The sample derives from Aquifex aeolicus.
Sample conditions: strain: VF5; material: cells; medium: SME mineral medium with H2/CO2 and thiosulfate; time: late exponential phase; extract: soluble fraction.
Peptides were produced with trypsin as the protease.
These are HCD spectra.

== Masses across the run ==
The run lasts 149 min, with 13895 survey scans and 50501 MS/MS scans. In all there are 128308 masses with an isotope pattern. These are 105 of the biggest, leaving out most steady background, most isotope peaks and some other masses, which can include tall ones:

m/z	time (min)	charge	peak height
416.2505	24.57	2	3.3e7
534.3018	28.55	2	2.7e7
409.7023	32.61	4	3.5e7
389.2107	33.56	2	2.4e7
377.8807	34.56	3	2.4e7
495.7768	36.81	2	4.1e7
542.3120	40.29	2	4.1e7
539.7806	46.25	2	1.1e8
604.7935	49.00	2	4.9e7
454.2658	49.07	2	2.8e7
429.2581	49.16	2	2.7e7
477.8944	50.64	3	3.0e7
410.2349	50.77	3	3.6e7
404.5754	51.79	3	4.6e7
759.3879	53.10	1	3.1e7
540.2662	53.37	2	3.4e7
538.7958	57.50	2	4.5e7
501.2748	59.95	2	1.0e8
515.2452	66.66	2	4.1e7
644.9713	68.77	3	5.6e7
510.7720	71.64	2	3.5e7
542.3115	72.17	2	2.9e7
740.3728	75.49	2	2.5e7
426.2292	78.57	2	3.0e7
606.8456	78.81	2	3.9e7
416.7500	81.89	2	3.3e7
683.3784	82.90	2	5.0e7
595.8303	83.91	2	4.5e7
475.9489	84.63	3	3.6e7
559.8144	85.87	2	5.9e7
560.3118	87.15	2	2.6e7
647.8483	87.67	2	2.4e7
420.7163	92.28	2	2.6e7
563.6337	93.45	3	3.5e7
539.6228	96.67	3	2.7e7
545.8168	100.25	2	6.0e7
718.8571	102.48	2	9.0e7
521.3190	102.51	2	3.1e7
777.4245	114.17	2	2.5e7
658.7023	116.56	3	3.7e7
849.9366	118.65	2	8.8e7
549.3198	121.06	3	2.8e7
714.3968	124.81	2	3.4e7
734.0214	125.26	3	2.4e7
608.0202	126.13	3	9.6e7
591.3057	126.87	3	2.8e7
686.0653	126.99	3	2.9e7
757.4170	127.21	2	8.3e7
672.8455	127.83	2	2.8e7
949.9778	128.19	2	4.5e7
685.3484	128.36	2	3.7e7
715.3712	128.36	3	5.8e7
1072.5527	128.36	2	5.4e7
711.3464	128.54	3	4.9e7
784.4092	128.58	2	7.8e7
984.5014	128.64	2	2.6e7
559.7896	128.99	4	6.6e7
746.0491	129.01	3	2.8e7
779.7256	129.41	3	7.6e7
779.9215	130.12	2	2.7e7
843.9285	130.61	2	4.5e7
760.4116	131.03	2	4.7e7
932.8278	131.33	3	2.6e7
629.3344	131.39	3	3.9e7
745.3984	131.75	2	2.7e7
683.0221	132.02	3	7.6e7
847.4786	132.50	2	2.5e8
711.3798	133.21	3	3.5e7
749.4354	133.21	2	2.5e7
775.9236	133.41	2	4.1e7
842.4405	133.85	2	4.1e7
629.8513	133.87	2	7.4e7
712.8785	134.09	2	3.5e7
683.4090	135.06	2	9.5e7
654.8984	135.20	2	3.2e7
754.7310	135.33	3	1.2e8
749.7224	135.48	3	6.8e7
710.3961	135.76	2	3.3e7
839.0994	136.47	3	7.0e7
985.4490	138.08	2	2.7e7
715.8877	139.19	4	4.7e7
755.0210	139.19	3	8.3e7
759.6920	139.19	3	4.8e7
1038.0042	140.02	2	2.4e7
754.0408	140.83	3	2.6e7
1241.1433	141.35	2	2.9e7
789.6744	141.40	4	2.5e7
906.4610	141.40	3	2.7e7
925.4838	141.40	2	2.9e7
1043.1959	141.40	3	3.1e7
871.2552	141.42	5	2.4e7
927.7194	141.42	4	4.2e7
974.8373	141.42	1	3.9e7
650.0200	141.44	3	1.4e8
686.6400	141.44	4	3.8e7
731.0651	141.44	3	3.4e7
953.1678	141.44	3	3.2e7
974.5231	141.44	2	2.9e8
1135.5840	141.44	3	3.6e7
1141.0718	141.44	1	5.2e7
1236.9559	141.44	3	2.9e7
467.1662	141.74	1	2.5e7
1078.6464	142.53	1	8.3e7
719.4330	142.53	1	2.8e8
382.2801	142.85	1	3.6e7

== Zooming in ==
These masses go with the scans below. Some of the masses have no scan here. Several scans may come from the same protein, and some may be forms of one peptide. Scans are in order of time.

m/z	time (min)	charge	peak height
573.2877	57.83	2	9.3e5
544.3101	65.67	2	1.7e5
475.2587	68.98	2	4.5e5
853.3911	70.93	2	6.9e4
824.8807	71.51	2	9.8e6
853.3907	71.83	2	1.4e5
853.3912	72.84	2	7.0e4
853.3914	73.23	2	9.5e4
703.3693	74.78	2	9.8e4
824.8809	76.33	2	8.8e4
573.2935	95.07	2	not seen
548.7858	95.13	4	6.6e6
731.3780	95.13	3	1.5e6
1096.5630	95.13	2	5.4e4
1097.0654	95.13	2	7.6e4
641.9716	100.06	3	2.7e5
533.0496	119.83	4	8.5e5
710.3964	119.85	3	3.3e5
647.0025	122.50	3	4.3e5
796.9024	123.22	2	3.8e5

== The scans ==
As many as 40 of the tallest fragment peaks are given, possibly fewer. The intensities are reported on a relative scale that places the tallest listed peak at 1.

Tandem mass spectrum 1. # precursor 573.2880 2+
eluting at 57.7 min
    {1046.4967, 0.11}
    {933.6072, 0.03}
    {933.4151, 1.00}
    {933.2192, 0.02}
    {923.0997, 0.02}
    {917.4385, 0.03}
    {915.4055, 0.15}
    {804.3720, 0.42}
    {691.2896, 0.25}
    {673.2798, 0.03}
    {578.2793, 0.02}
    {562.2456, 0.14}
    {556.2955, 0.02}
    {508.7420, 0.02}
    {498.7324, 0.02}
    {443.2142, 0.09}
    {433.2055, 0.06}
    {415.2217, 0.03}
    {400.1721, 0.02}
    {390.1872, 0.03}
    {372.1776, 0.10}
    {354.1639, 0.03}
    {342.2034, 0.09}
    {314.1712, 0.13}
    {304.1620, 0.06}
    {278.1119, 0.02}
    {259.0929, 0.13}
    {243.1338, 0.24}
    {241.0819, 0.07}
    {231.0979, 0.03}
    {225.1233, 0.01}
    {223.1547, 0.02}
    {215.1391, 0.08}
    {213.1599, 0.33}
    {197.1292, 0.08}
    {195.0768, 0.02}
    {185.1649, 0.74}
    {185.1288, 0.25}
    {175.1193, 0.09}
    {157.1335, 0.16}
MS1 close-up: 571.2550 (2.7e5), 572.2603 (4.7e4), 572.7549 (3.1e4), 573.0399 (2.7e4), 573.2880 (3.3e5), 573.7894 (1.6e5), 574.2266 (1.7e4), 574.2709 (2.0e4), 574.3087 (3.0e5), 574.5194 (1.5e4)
Labelled peaks: 175.1193: y1; 185.1649: a2; 213.1599: b2; 215.1391: IE-CO internal; 225.1233: IE-H2O internal; 231.0979: EE-CO internal; 241.0819: EE-H2O internal; 243.1338: IE internal; 259.0929: EE internal; 304.1620: y2; 342.2034: b3; 354.1639: ELE-H2O internal; 372.1776: ELE internal; 433.2055: y3; 562.2456: y4; 673.2798: y5-H2O; 691.2896: y5; 804.3720: y6; 915.4055: y7-H2O; 933.4151: y7; 1046.4967: y8
Assignment: VIELEEEER, probability 99%
Protein: Succinate--CoA ligase [ADP-forming] subunit alpha (sucD, O67547)

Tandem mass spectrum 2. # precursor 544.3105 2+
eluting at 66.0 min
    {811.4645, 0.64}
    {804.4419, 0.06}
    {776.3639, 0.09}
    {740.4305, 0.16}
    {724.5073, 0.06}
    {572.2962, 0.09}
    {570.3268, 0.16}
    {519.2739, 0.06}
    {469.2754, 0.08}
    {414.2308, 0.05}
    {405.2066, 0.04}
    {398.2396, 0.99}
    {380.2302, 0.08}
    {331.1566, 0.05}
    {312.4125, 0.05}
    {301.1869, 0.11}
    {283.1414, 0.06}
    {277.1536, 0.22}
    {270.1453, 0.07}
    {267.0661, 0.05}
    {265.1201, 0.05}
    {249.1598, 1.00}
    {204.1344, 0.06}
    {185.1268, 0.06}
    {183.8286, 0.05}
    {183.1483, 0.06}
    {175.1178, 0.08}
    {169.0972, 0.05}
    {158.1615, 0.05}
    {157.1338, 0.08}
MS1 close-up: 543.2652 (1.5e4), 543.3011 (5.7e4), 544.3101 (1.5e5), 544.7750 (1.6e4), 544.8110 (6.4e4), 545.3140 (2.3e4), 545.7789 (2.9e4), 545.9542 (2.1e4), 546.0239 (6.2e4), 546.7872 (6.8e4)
Labelled peaks: 157.1338: IA-CO internal; 169.0972: AP internal; 185.1268: IA internal; 204.1344: y2; 249.1598: a2; 270.1453: TAP internal; 277.1536: b2; 301.1869: y3; 380.2302: y4-H2O; 398.2396: y4; 405.2066: b4; 469.2754: y5; 570.3268: y6; 740.4305: y8; 811.4645: y9
Assignment: YIAGITAPPGK, probability 99%
Protein: Succinate--CoA ligase [ADP-forming] subunit alpha (sucD, O67547)

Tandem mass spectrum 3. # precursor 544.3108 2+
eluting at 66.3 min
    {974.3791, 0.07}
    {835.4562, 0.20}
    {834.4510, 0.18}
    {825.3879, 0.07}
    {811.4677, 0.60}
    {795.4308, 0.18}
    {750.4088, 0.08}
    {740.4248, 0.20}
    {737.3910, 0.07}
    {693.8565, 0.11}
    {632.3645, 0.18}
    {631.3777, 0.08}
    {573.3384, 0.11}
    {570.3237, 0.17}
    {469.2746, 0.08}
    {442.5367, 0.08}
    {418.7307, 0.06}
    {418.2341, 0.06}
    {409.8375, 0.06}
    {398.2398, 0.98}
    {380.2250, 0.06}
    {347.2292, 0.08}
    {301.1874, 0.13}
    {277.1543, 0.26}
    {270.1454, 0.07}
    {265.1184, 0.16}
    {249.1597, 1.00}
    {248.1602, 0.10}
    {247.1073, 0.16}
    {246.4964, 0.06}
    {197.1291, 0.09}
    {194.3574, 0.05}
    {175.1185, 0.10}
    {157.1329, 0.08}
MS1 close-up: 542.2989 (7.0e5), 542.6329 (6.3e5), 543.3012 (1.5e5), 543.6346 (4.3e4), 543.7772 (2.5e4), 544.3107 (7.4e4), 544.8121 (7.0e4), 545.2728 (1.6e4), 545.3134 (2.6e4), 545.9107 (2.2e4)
The same precursor as scan 2 and at about the same time. The peaks in common include that scan's b2, y3, y4, y5, y6, y8 and y9.
Labelled peaks: 249.1597: a2; 270.1454: TAP internal; 277.1543: b2; 301.1874: y3; 398.2398: y4; 469.2746: y5; 570.3237: y6; 740.4248: y8; 811.4677: y9
Assignment: YIAGITAPPGK, probability 99%
Protein: Succinate--CoA ligase [ADP-forming] subunit alpha (sucD, O67547)

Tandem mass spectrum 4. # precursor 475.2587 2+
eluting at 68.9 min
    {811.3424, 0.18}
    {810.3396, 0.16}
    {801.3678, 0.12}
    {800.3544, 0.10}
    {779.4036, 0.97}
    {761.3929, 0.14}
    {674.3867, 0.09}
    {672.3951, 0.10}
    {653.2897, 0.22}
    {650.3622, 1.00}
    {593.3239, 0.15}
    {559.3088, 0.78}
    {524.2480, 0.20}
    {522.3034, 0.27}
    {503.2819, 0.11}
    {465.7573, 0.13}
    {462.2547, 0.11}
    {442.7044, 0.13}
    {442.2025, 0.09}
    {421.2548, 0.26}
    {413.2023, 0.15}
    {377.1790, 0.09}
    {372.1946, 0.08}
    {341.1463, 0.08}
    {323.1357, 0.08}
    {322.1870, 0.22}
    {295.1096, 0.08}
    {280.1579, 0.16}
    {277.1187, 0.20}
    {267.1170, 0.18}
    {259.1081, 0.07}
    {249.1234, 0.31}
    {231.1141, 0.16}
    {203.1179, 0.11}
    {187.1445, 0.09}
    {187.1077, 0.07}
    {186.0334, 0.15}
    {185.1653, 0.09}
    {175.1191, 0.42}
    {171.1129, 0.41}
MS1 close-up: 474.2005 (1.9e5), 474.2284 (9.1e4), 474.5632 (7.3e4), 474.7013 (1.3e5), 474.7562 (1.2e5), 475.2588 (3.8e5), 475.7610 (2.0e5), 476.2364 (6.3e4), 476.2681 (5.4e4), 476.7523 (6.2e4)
Labelled peaks: 171.1129: b2; 175.1191: y1; 322.1870: y2; 421.2548: y3; 522.3034: y4; 650.3622: y6; 761.3929: y7-H2O; 779.4036: y7
Assignment: GLEGATVFR, probability 99%
Protein: UPF0166 protein aq_450 (aq_450, O66758)
Likely interfering peptide: M(ox)FEFSDR [z=2] - 295.1096: b2; 377.1790: y3; 524.2480: y4; 653.2897: y5; 800.3544: y6

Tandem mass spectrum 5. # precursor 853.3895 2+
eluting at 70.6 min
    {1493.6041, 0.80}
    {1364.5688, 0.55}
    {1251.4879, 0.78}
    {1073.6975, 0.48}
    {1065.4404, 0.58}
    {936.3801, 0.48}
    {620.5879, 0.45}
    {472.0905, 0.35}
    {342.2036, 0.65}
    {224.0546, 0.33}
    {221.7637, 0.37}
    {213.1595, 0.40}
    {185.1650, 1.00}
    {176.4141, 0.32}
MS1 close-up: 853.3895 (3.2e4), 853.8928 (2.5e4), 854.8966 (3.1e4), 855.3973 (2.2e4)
Labelled peaks: 185.1650: a2; 213.1595: b2; 342.2036: b3; 936.3801: y8; 1065.4404: y9; 1251.4879: y10; 1364.5688: y11; 1493.6041: y12
Assignment: VIELE(cam)EEERTSDAE, probability 35%
Protein: Succinate--CoA ligase [ADP-forming] subunit alpha (sucD, O67547), if the peptide is right

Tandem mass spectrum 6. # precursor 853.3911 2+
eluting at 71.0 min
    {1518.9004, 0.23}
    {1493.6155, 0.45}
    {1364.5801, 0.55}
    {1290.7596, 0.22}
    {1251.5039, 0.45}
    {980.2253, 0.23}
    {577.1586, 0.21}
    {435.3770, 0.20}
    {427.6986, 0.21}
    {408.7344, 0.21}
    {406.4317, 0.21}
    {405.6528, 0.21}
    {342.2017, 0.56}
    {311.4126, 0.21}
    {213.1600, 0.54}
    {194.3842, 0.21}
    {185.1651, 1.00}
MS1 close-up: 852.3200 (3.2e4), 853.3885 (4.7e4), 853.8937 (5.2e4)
Labelled peaks: 185.1651: a2; 213.1600: b2; 342.2017: b3; 1251.5039: y10; 1364.5801: y11; 1493.6155: y12
Assignment: VIELEEEERTSD(cam)AE, probability 10%; alternatively VIELEE(cam)EERTSDAE, probability 5%; alternatively VIELEEE(cam)ERTSDAE, probability 5%; alternatively VIELEEEE(cam)RTSDAE, probability 5%
Too few site-determining ions to place the modification firmly.
Protein: Succinate--CoA ligase [ADP-forming] subunit alpha (sucD, O67547), if the peptide is right

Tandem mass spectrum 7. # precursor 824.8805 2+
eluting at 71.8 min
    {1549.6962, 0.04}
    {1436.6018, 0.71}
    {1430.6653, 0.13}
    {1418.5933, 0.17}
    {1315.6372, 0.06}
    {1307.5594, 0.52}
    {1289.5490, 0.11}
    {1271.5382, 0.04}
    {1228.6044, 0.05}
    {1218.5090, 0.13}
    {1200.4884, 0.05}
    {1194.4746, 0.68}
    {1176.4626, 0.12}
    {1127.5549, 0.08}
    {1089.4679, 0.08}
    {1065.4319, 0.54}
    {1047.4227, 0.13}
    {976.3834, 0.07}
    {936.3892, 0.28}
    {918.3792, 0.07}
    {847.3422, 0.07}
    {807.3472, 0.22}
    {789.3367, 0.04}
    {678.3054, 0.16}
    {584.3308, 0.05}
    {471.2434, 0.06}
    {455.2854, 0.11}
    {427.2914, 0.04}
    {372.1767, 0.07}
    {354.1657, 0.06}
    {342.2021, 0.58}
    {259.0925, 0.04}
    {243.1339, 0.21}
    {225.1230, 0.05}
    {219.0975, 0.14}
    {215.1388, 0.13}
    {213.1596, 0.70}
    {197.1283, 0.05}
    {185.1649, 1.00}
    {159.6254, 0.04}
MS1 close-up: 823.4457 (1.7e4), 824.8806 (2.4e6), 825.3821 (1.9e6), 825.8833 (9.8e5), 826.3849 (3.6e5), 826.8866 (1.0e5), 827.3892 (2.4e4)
Against scan 1, the neutral mass is about 503.18 Da heavier. The peaks in common include scan 1's b2 and b3. Moved by the same mass: scan 1's y1 to 678.3054 (y6 here), y2 to 807.3472 (y7 here), y3 to 936.3892 (y8 here), y4 to 1065.4319 (y9 here), y5 to 1194.4746 (y10 here).
Labelled peaks: 185.1649: a2; 213.1596: b2; 215.1388: IE-CO internal; 219.0975: y2; 225.1230: IE-H2O internal; 243.1339: IE internal; 259.0925: EE internal; 342.2021: b3; 354.1657: ELE-H2O internal; 372.1767: ELE internal; 427.2914: a4; 455.2854: b4; 584.3308: b5; 678.3054: y6; 789.3367: y7-H2O; 807.3472: y7; 918.3792: y8-H2O; 936.3892: y8; 1047.4227: y9-H2O; 1065.4319: y9; 1127.5549: b9; 1176.4626: y10-H2O; 1194.4746: y10; 1228.6044: b10; 1289.5490: y11-H2O; 1307.5594: y11; 1315.6372: b11; 1418.5933: y12-H2O; 1430.6653: b12; 1436.6018: y12; 1549.6962: y13
Assignment: VIELEEEERTSDAE, probability 99%
Protein: Succinate--CoA ligase [ADP-forming] subunit alpha (sucD, O67547)

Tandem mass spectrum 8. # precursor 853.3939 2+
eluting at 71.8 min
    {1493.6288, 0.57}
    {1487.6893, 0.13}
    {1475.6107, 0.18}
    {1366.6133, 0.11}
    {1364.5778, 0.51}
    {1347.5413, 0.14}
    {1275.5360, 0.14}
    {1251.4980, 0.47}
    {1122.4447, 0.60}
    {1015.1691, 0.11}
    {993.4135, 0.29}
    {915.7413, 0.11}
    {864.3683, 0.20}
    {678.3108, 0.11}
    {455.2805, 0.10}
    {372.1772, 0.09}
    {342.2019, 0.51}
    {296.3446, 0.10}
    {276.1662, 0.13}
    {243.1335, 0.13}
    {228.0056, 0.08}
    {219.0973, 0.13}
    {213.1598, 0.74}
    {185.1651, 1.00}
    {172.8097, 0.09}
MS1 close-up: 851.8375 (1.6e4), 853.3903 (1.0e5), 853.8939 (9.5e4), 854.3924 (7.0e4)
Relative to scan 7, this peptide measures about 57.03 Da heavier. Shared peaks include that scan's b2, b3, b4, y2 and y6. Moved by the same mass: scan 7's b12 to 1487.6893, y7 to 864.3683, y8 to 993.4135, y9 to 1122.4447, y10 to 1251.4980.
Labelled peaks: 185.1651: a2; 213.1598: b2; 219.0973: y2; 243.1335: IE internal; 342.2019: b3; 372.1772: ELE internal; 455.2805: b4; 678.3108: y6; 864.3683: y7; 993.4135: y8; 1122.4447: y9; 1251.4980: y10; 1347.5413: y11-NH3; 1364.5778: y11; 1475.6107: y12-H2O; 1487.6893: b12; 1493.6288: y12
Assignment: VIELEEEE(cam)RTSDAE, probability 55%; alternatively VIELEEEERTSD(cam)AE, probability 15%
Too few site-determining ions to place the modification firmly.
Protein: Succinate--CoA ligase [ADP-forming] subunit alpha (sucD, O67547), if the peptide is right

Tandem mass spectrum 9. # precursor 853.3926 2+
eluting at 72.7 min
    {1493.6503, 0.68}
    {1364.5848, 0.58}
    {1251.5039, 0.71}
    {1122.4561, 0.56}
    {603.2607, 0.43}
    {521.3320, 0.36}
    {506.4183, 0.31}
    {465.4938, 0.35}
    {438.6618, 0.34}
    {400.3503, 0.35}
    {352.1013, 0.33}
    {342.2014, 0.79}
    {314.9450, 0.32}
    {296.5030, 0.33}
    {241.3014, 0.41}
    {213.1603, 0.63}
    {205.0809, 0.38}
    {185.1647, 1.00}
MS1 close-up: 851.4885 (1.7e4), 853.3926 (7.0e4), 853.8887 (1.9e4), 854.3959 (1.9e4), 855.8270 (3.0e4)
Labelled peaks: 185.1647: a2; 205.0809: y1; 213.1603: b2; 342.2014: b3; 1122.4561: y9; 1251.5039: y10; 1364.5848: y11; 1493.6503: y12
Assignment: VIELEEEERTSDAE(cam), probability 25%
Protein: Succinate--CoA ligase [ADP-forming] subunit alpha (sucD, O67547), if the peptide is right

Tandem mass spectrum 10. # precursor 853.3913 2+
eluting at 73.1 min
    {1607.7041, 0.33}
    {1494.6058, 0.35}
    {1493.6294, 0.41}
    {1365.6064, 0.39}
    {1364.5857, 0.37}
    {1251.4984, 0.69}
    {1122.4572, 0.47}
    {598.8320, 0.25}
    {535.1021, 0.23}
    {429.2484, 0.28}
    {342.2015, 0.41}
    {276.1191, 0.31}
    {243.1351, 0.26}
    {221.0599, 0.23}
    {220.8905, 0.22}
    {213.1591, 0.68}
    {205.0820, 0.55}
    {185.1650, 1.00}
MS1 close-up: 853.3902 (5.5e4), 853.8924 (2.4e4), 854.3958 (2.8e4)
Labelled peaks: 185.1650: a2; 205.0820: y1; 213.1591: b2; 243.1351: IE internal; 276.1191: y2; 342.2015: b3; 1122.4572: y9; 1251.4984: y10; 1364.5857: y11; 1493.6294: y12
Assignment: VIELEEEERTSDAE(cam), probability 40%
Protein: Succinate--CoA ligase [ADP-forming] subunit alpha (sucD, O67547), if the peptide is right

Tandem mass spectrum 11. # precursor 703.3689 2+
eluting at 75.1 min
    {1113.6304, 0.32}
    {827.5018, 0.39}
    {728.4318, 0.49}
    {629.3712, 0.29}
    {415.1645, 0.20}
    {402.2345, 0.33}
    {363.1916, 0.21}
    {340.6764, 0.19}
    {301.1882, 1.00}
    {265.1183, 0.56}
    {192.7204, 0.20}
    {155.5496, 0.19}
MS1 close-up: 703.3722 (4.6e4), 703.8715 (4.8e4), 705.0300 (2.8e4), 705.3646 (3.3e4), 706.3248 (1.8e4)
Labelled peaks: 265.1183: a2; 301.1882: y3; 402.2345: y4; 728.4318: y8; 827.5018: y9; 1113.6304: y12
Assignment: EYGTQVVAGVTPGK, probability 90%
Protein: Succinate--CoA ligase [ADP-forming] subunit alpha (sucD, O67547)

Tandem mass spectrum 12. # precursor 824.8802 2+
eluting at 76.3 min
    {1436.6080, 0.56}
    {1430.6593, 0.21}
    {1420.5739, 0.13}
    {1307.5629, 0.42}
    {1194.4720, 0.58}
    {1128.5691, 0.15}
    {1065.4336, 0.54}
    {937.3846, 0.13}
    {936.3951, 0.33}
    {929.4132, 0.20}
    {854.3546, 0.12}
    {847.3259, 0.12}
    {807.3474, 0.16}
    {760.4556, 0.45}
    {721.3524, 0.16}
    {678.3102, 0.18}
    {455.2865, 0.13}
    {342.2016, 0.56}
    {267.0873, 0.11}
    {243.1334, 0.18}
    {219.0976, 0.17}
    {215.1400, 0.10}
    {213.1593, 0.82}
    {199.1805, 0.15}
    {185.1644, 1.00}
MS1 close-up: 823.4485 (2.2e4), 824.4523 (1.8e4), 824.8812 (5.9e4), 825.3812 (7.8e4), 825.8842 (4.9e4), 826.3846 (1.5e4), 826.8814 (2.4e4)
The same precursor as scan 7, but 5 min later. Recurring here: that scan's y2, y6, y7, y8, y9, y10, y11 and y12.
Labelled peaks: 185.1644: a2; 213.1593: b2; 215.1400: IE-CO internal; 219.0976: y2; 243.1334: IE internal; 342.2016: b3; 455.2865: b4; 678.3102: y6; 807.3474: y7; 936.3951: y8; 1065.4336: y9; 1194.4720: y10; 1307.5629: y11; 1430.6593: b12; 1436.6080: y12
Assignment: VIELEEEERTSDAE, probability 99%
Protein: Succinate--CoA ligase [ADP-forming] subunit alpha (sucD, O67547)

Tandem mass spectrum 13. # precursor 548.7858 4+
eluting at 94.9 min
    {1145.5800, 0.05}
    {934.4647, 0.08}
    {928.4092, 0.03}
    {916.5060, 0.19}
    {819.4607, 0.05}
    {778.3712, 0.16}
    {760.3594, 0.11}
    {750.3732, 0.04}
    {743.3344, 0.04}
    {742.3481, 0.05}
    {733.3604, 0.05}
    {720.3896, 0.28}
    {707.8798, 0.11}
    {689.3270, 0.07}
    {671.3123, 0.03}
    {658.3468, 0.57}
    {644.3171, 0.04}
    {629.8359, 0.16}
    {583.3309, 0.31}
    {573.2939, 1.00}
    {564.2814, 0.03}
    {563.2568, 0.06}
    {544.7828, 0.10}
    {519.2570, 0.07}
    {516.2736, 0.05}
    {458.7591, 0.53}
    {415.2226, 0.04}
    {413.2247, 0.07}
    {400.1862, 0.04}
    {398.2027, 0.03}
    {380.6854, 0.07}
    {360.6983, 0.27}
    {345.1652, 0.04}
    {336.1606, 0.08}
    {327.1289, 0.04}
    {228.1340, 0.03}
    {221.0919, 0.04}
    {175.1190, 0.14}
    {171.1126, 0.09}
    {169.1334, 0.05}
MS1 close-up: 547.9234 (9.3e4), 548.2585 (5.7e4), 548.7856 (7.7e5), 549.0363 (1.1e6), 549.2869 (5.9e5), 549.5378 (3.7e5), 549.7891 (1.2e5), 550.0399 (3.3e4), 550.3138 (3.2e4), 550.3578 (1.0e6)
Labelled peaks: 171.1126: GL internal; 175.1190: y1; 221.0919: b2; 228.1340: GLG internal; 327.1289: GGDP internal; 360.6983: y6++; 413.2247: y3; 458.7591: y8++; 516.2736: y9++; 519.2570: b5; 544.7828: y10++; 573.2939: y11++; 583.3309: y5; 629.8359: y12++; 658.3468: y13++; 689.3270: b7-H2O; 707.8798: y14++; 720.3896: y6; 750.3732: a8; 760.3594: b8-H2O; 778.3712: b8; 819.4607: y7; 916.5060: y8; 934.4647: b10; 1145.5800: y11
Assignment: YGLGQSTAVGIGGDPVHGLTHR, probability 99%
Protein: Succinate--CoA ligase [ADP-forming] subunit alpha (sucD, O67547)

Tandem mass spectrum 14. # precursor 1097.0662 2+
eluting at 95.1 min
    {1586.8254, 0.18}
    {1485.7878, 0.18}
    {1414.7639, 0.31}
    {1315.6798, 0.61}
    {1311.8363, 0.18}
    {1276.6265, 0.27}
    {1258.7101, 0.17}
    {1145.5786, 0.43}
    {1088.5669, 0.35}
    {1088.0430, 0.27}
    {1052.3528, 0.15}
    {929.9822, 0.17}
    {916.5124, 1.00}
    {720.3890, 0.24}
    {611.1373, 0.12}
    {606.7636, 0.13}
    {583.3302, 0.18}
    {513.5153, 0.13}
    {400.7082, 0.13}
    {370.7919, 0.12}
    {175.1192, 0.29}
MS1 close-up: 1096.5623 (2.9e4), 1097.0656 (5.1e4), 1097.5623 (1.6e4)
Labelled peaks: 175.1192: y1; 583.3302: y5; 720.3890: y6; 916.5124: y8; 929.9822: y19++; 1088.0430: precursor-NH3++; 1088.5669: y10; 1145.5786: y11; 1276.6265: b14; 1315.6798: y13; 1414.7639: y14; 1485.7878: y15; 1586.8254: y16
Assignment: YGLGQSTAVGIGGDPVHGLTHR as its M+1 isotope, probability 99%
Protein: Succinate--CoA ligase [ADP-forming] subunit alpha (sucD, O67547)

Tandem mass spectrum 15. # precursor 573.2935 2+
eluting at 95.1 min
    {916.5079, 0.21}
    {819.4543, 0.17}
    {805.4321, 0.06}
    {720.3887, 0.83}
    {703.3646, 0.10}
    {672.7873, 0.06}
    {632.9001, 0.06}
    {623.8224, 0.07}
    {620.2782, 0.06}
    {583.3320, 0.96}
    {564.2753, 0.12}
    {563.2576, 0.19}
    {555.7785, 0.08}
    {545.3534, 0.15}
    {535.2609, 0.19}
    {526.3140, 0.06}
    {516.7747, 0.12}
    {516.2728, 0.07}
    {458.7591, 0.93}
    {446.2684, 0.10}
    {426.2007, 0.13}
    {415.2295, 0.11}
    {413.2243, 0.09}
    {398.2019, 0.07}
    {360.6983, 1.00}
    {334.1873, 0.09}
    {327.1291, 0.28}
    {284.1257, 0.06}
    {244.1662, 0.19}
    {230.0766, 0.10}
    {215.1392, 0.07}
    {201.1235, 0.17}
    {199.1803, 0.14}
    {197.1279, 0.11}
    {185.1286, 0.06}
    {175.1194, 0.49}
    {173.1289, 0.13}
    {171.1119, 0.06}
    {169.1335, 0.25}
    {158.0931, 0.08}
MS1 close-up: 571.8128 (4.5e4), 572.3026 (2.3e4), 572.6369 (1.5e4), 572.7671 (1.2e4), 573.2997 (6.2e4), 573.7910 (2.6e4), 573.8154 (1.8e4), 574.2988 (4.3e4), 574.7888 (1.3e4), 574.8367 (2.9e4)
Compared with scan 13, this peptide measures about 1046.54 Da lighter. The peaks in common include scan 13's y3, y5, y6, y6++, y7, y8, y8++ and y9++.
Labelled peaks: 158.0931: y1-NH3; 169.1335: PV-CO internal; 171.1119: GL internal; 175.1194: y1; 197.1279: PV internal; 215.1392: LT internal; 230.0766: b3; 327.1291: b4; 334.1873: PVH internal; 360.6983: y6++; 398.2019: a5; 413.2243: y3; 426.2007: b5; 458.7591: y8++; 516.2728: y9++; 526.3140: y4; 535.2609: a6; 563.2576: b6; 583.3320: y5; 620.2782: b7; 703.3646: y6-NH3; 720.3887: y6; 819.4543: y7; 916.5079: y8
Assignment: GGDPVHGLTHR, probability 99%
Protein: Succinate--CoA ligase [ADP-forming] subunit alpha (sucD, O67547)

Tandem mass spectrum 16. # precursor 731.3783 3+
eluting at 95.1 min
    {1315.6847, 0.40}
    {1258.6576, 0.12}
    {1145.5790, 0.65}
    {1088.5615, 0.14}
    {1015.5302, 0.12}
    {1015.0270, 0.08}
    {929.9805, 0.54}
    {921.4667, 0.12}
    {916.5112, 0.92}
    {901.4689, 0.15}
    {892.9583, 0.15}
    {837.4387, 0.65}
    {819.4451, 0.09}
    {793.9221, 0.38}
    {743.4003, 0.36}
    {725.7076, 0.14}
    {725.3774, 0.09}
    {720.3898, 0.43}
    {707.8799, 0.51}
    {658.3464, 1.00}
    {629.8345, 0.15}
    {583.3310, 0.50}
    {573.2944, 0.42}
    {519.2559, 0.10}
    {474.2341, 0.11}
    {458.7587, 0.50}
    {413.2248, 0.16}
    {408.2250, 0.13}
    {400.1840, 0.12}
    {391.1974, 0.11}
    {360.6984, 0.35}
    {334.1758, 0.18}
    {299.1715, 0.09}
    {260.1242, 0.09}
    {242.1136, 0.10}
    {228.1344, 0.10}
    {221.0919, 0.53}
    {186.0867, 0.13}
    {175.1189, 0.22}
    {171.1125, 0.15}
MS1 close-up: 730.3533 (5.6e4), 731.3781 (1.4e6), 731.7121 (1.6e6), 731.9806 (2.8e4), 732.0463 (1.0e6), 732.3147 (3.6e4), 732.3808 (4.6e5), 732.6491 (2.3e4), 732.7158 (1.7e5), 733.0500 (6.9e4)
The same neutral mass as scan 13, in a different charge state and at about the same time. The peaks in common include scan 13's y6++, y8, y8++, y11, y11++, y12++, y13++ and y14++.
Labelled peaks: 171.1125: GL internal; 175.1189: y1; 186.0867: GQ internal; 221.0919: b2; 228.1344: GLG internal; 242.1136: STA-H2O internal; 260.1242: STA internal; 299.1715: LGQ internal; 334.1758: b3; 360.6984: y6++; 391.1974: b4; 413.2248: y3; 458.7587: y8++; 519.2559: b5; 573.2944: y11++; 583.3310: y5; 629.8345: y12++; 658.3464: y13++; 707.8799: y14++; 720.3898: y6; 725.3774: precursor-H2O+++; 725.7076: precursor-NH3+++; 743.4003: y15++; 793.9221: y16++; 837.4387: y17++; 892.9583: y18-NH3++; 901.4689: y18++; 916.5112: y8; 921.4667: y19-NH3++; 929.9805: y19++; 1015.0270: y21++; 1015.5302: y21++ isotope; 1088.5615: y10; 1145.5790: y11; 1258.6576: y12; 1315.6847: y13
Assignment: YGLGQSTAVGIGGDPVHGLTHR, probability 99%
Protein: Succinate--CoA ligase [ADP-forming] subunit alpha (sucD, O67547)

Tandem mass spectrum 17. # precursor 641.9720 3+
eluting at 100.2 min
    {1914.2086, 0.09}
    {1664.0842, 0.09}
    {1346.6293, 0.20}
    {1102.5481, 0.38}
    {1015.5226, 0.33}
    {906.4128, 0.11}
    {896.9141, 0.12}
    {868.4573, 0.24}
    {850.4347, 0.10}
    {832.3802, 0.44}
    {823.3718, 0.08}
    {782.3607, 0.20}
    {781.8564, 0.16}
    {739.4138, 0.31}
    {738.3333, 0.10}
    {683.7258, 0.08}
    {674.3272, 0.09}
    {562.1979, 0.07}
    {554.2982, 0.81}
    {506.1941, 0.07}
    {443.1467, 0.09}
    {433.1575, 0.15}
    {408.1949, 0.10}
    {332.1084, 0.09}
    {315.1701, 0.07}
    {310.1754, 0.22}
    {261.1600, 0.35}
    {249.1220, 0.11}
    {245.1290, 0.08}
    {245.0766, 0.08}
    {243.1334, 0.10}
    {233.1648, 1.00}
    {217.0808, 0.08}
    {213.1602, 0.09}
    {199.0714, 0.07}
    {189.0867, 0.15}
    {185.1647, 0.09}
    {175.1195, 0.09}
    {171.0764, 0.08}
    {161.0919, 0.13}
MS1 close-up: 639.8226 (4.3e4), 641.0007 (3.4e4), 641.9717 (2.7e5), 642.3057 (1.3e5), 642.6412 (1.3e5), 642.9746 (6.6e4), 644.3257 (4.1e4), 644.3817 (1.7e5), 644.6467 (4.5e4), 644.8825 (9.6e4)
Labelled peaks: 161.0919: TS-CO internal; 171.0764: TS-H2O internal; 189.0867: TS internal; 199.0714: SE-H2O internal; 217.0808: SE internal; 233.1648: a2; 245.0766: ED internal; 245.1290: PF internal; 249.1220: FT internal; 261.1600: b2; 310.1754: y2; 332.1084: SED internal; 408.1949: PFY internal; 433.1575: TSED internal; 554.2982: y4; 738.3333: y12++; 739.4138: y6; 781.8564: y13++; 782.3607: y13++ isotope; 823.3718: y14-H2O++; 832.3802: y14++; 868.4573: y7; 896.9141: y15-H2O++; 1015.5226: y8; 1102.5481: y9; 1346.6293: y11
Assignment: IFTSEDESFEGKPFYK, probability 99%
Protein: UPF0166 protein aq_450 (aq_450, O66758)

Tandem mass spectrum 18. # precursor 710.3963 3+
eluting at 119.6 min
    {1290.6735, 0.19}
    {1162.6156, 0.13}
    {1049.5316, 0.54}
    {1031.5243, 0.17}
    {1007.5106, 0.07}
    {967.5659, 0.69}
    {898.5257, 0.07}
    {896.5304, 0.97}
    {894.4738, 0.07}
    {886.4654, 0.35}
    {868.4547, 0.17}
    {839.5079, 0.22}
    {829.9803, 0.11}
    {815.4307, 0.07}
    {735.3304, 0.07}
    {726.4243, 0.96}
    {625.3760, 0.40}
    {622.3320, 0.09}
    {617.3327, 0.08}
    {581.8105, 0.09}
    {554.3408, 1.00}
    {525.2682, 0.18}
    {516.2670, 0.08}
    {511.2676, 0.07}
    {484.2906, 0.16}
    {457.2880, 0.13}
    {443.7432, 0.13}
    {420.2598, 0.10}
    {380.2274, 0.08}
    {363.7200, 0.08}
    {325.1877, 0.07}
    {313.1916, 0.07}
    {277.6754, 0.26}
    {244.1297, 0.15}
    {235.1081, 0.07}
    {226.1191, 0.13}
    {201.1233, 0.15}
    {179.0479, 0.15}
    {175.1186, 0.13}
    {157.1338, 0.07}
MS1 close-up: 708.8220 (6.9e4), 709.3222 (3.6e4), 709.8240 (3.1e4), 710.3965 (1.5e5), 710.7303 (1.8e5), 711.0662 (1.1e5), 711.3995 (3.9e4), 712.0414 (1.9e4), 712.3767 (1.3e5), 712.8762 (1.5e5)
Labelled peaks: 175.1186: y1; 201.1233: a2; 235.1081: AY internal; 244.1297: DK internal; 277.6754: y5++; 313.1916: y6++; 363.7200: y7++; 380.2274: PPGK internal; 420.2598: y8++; 457.2880: y4; 484.2906: y10++; 516.2670: b9-H2O++; 525.2682: b9++; 554.3408: y5; 581.8105: b10++; 617.3327: b11++; 625.3760: y6; 726.4243: y7; 815.4307: b7; 839.5079: y8; 868.4547: b8-H2O; 886.4654: b8; 896.5304: y9; 967.5659: y10; 1031.5243: b9-H2O; 1049.5316: b9; 1162.6156: b10; 1290.6735: b12
Assignment: EVDKPVFAYIAGITAPPGKR, probability 99%
Protein: Succinate--CoA ligase [ADP-forming] subunit alpha (sucD, O67547)

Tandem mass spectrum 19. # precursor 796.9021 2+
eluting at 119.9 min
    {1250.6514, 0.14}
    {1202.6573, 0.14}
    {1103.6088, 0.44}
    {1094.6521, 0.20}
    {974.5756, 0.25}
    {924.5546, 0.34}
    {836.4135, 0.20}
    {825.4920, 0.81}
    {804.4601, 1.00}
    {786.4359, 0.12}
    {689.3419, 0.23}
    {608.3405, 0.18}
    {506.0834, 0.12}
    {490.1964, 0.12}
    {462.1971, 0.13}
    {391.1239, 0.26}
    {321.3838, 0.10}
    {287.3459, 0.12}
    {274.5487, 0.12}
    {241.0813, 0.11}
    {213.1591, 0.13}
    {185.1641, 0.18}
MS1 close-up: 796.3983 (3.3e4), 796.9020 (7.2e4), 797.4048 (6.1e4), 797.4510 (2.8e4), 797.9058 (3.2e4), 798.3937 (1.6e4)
Labelled peaks: 391.1239: b4; 490.1964: b5; 608.3405: y5; 804.4601: y7; 1103.6088: y10
Assignment: GGM(ox)EVEGIPVFNTVK, probability 90%
Protein: Succinate--CoA ligase [ADP-forming] subunit alpha (sucD, O67547)

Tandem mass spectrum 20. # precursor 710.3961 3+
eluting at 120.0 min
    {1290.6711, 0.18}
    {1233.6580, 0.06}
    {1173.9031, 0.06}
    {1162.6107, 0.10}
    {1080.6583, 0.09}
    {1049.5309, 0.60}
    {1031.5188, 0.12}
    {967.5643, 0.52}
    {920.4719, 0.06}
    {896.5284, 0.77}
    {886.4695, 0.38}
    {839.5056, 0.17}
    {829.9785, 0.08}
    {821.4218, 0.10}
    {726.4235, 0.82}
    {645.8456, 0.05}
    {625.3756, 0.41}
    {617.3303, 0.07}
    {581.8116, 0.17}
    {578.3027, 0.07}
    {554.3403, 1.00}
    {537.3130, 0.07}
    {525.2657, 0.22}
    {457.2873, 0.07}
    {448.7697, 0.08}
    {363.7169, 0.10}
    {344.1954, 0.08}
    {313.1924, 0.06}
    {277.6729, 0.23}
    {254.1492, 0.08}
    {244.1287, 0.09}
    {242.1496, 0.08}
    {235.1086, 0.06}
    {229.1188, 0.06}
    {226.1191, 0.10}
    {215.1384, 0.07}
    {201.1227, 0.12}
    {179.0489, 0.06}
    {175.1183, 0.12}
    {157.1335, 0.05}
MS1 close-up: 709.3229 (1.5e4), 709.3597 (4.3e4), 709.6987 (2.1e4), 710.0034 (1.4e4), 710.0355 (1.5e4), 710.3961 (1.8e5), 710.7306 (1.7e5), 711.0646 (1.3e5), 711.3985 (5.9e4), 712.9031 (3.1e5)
Same precursor as scan 18 and at about the same time. The peaks in common include that scan's y5++, y6, y6++, y7, y7++, y8, y9 and y10.
Labelled peaks: 175.1183: y1; 201.1227: a2; 215.1384: IT internal; 229.1188: b2; 235.1086: AY internal; 242.1496: IAG internal; 244.1287: DK internal; 277.6729: y5++; 313.1924: y6++; 344.1954: PVF internal; 363.7169: y7++; 448.7697: y9++; 457.2873: y4; 525.2657: b9++; 537.3130: y5-NH3; 554.3403: y5; 581.8116: b10++; 617.3303: b11++; 625.3756: y6; 645.8456: b12++; 726.4235: y7; 839.5056: y8; 886.4695: b8; 896.5284: y9; 967.5643: y10; 1031.5188: b9-H2O; 1049.5309: b9; 1080.6583: y11; 1162.6107: b10; 1233.6580: b11; 1290.6711: b12
Assignment: EVDKPVFAYIAGITAPPGKR, probability 99%
Protein: Succinate--CoA ligase [ADP-forming] subunit alpha (sucD, O67547)

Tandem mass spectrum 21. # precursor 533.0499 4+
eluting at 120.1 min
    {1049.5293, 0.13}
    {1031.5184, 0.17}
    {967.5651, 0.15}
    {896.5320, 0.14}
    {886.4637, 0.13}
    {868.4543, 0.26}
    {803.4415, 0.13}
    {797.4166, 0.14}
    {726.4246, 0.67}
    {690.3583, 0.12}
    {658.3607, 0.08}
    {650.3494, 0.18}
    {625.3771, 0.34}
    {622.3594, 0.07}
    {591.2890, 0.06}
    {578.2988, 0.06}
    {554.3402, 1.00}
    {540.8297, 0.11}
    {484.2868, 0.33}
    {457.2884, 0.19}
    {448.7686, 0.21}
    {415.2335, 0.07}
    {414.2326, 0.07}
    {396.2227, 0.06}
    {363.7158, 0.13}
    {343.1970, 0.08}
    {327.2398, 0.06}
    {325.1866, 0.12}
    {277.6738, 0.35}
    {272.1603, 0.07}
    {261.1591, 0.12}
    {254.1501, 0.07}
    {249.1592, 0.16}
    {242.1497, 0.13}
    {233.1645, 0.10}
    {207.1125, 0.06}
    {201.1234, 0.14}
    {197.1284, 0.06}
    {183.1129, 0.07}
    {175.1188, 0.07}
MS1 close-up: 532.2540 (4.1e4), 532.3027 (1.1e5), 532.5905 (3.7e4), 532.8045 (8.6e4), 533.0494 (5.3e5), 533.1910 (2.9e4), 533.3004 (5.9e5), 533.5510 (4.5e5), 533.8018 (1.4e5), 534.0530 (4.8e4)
Same neutral mass as scan 18, at another charge and at about the same time. Shared peaks include scan 18's y5, y5++, y6, y7, y7++, y9, y10 and y10++.
Labelled peaks: 175.1188: y1; 197.1284: PV internal; 201.1234: a2; 242.1497: IAG internal; 254.1501: GIT-H2O internal; 272.1603: GIT internal; 277.6738: y5++; 343.1970: VDK internal; 363.7158: y7++; 415.2335: PVFA internal; 448.7686: y9++; 457.2884: y4; 484.2868: y10++; 540.8297: y11++; 554.3402: y5; 578.2988: PVFAY internal; 622.3594: y12++; 625.3771: y6; 650.3494: b6-H2O; 726.4246: y7; 797.4166: b7-H2O; 868.4543: b8-H2O; 886.4637: b8; 896.5320: y9; 967.5651: y10; 1031.5184: b9-H2O; 1049.5293: b9
Assignment: EVDKPVFAYIAGITAPPGKR, probability 90%
Protein: Succinate--CoA ligase [ADP-forming] subunit alpha (sucD, O67547)

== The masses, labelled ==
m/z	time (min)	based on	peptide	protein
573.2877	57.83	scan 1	VIELEEEER	sucD
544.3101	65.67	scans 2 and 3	YIAGITAPPGK	sucD
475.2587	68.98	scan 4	GLEGATVFR	aq_450
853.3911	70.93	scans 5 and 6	VIELE(cam)EEERTSDAE (only a guess)	sucD, if the peptide is right
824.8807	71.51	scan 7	VIELEEEERTSDAE	sucD
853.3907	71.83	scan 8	VIELEEEE(cam)RTSDAE (uncertain)	sucD, if the peptide is right
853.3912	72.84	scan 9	VIELEEEERTSDAE(cam) (only a guess)	sucD, if the peptide is right
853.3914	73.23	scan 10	VIELEEEERTSDAE(cam) (only a guess)	sucD, if the peptide is right
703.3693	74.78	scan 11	EYGTQVVAGVTPGK	sucD
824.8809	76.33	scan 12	VIELEEEERTSDAE	sucD
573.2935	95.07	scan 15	GGDPVHGLTHR	sucD
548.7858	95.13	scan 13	YGLGQSTAVGIGGDPVHGLTHR	sucD
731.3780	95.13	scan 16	YGLGQSTAVGIGGDPVHGLTHR	sucD
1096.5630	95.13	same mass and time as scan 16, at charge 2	YGLGQSTAVGIGGDPVHGLTHR	sucD
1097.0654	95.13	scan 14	YGLGQSTAVGIGGDPVHGLTHR as its M+1 isotope	sucD
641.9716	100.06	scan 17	IFTSEDESFEGKPFYK	aq_450
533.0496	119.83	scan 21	EVDKPVFAYIAGITAPPGKR	sucD
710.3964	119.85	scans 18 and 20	EVDKPVFAYIAGITAPPGKR	sucD
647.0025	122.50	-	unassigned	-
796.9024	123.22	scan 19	GGM(ox)EVEGIPVFNTVK	sucD

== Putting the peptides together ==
- Scans 1, 2, 3, 7, 11, 12, 13, 14, 15, 16, 18, 19, 20 and 21: 8 peptides of Succinate--CoA ligase [ADP-forming] subunit alpha (sucD, O67547). These scans cover residues 30-58, 170-191, 227-246 and 292-305 of its 305 residues. Scans 5, 6, 8, 9 and 10 may belong here too.
- Scans 4 and 17: 2 peptides of UPF0166 protein aq_450 (aq_450, O66758). These scans cover residues 11-26 and 36-44 of its 105 residues.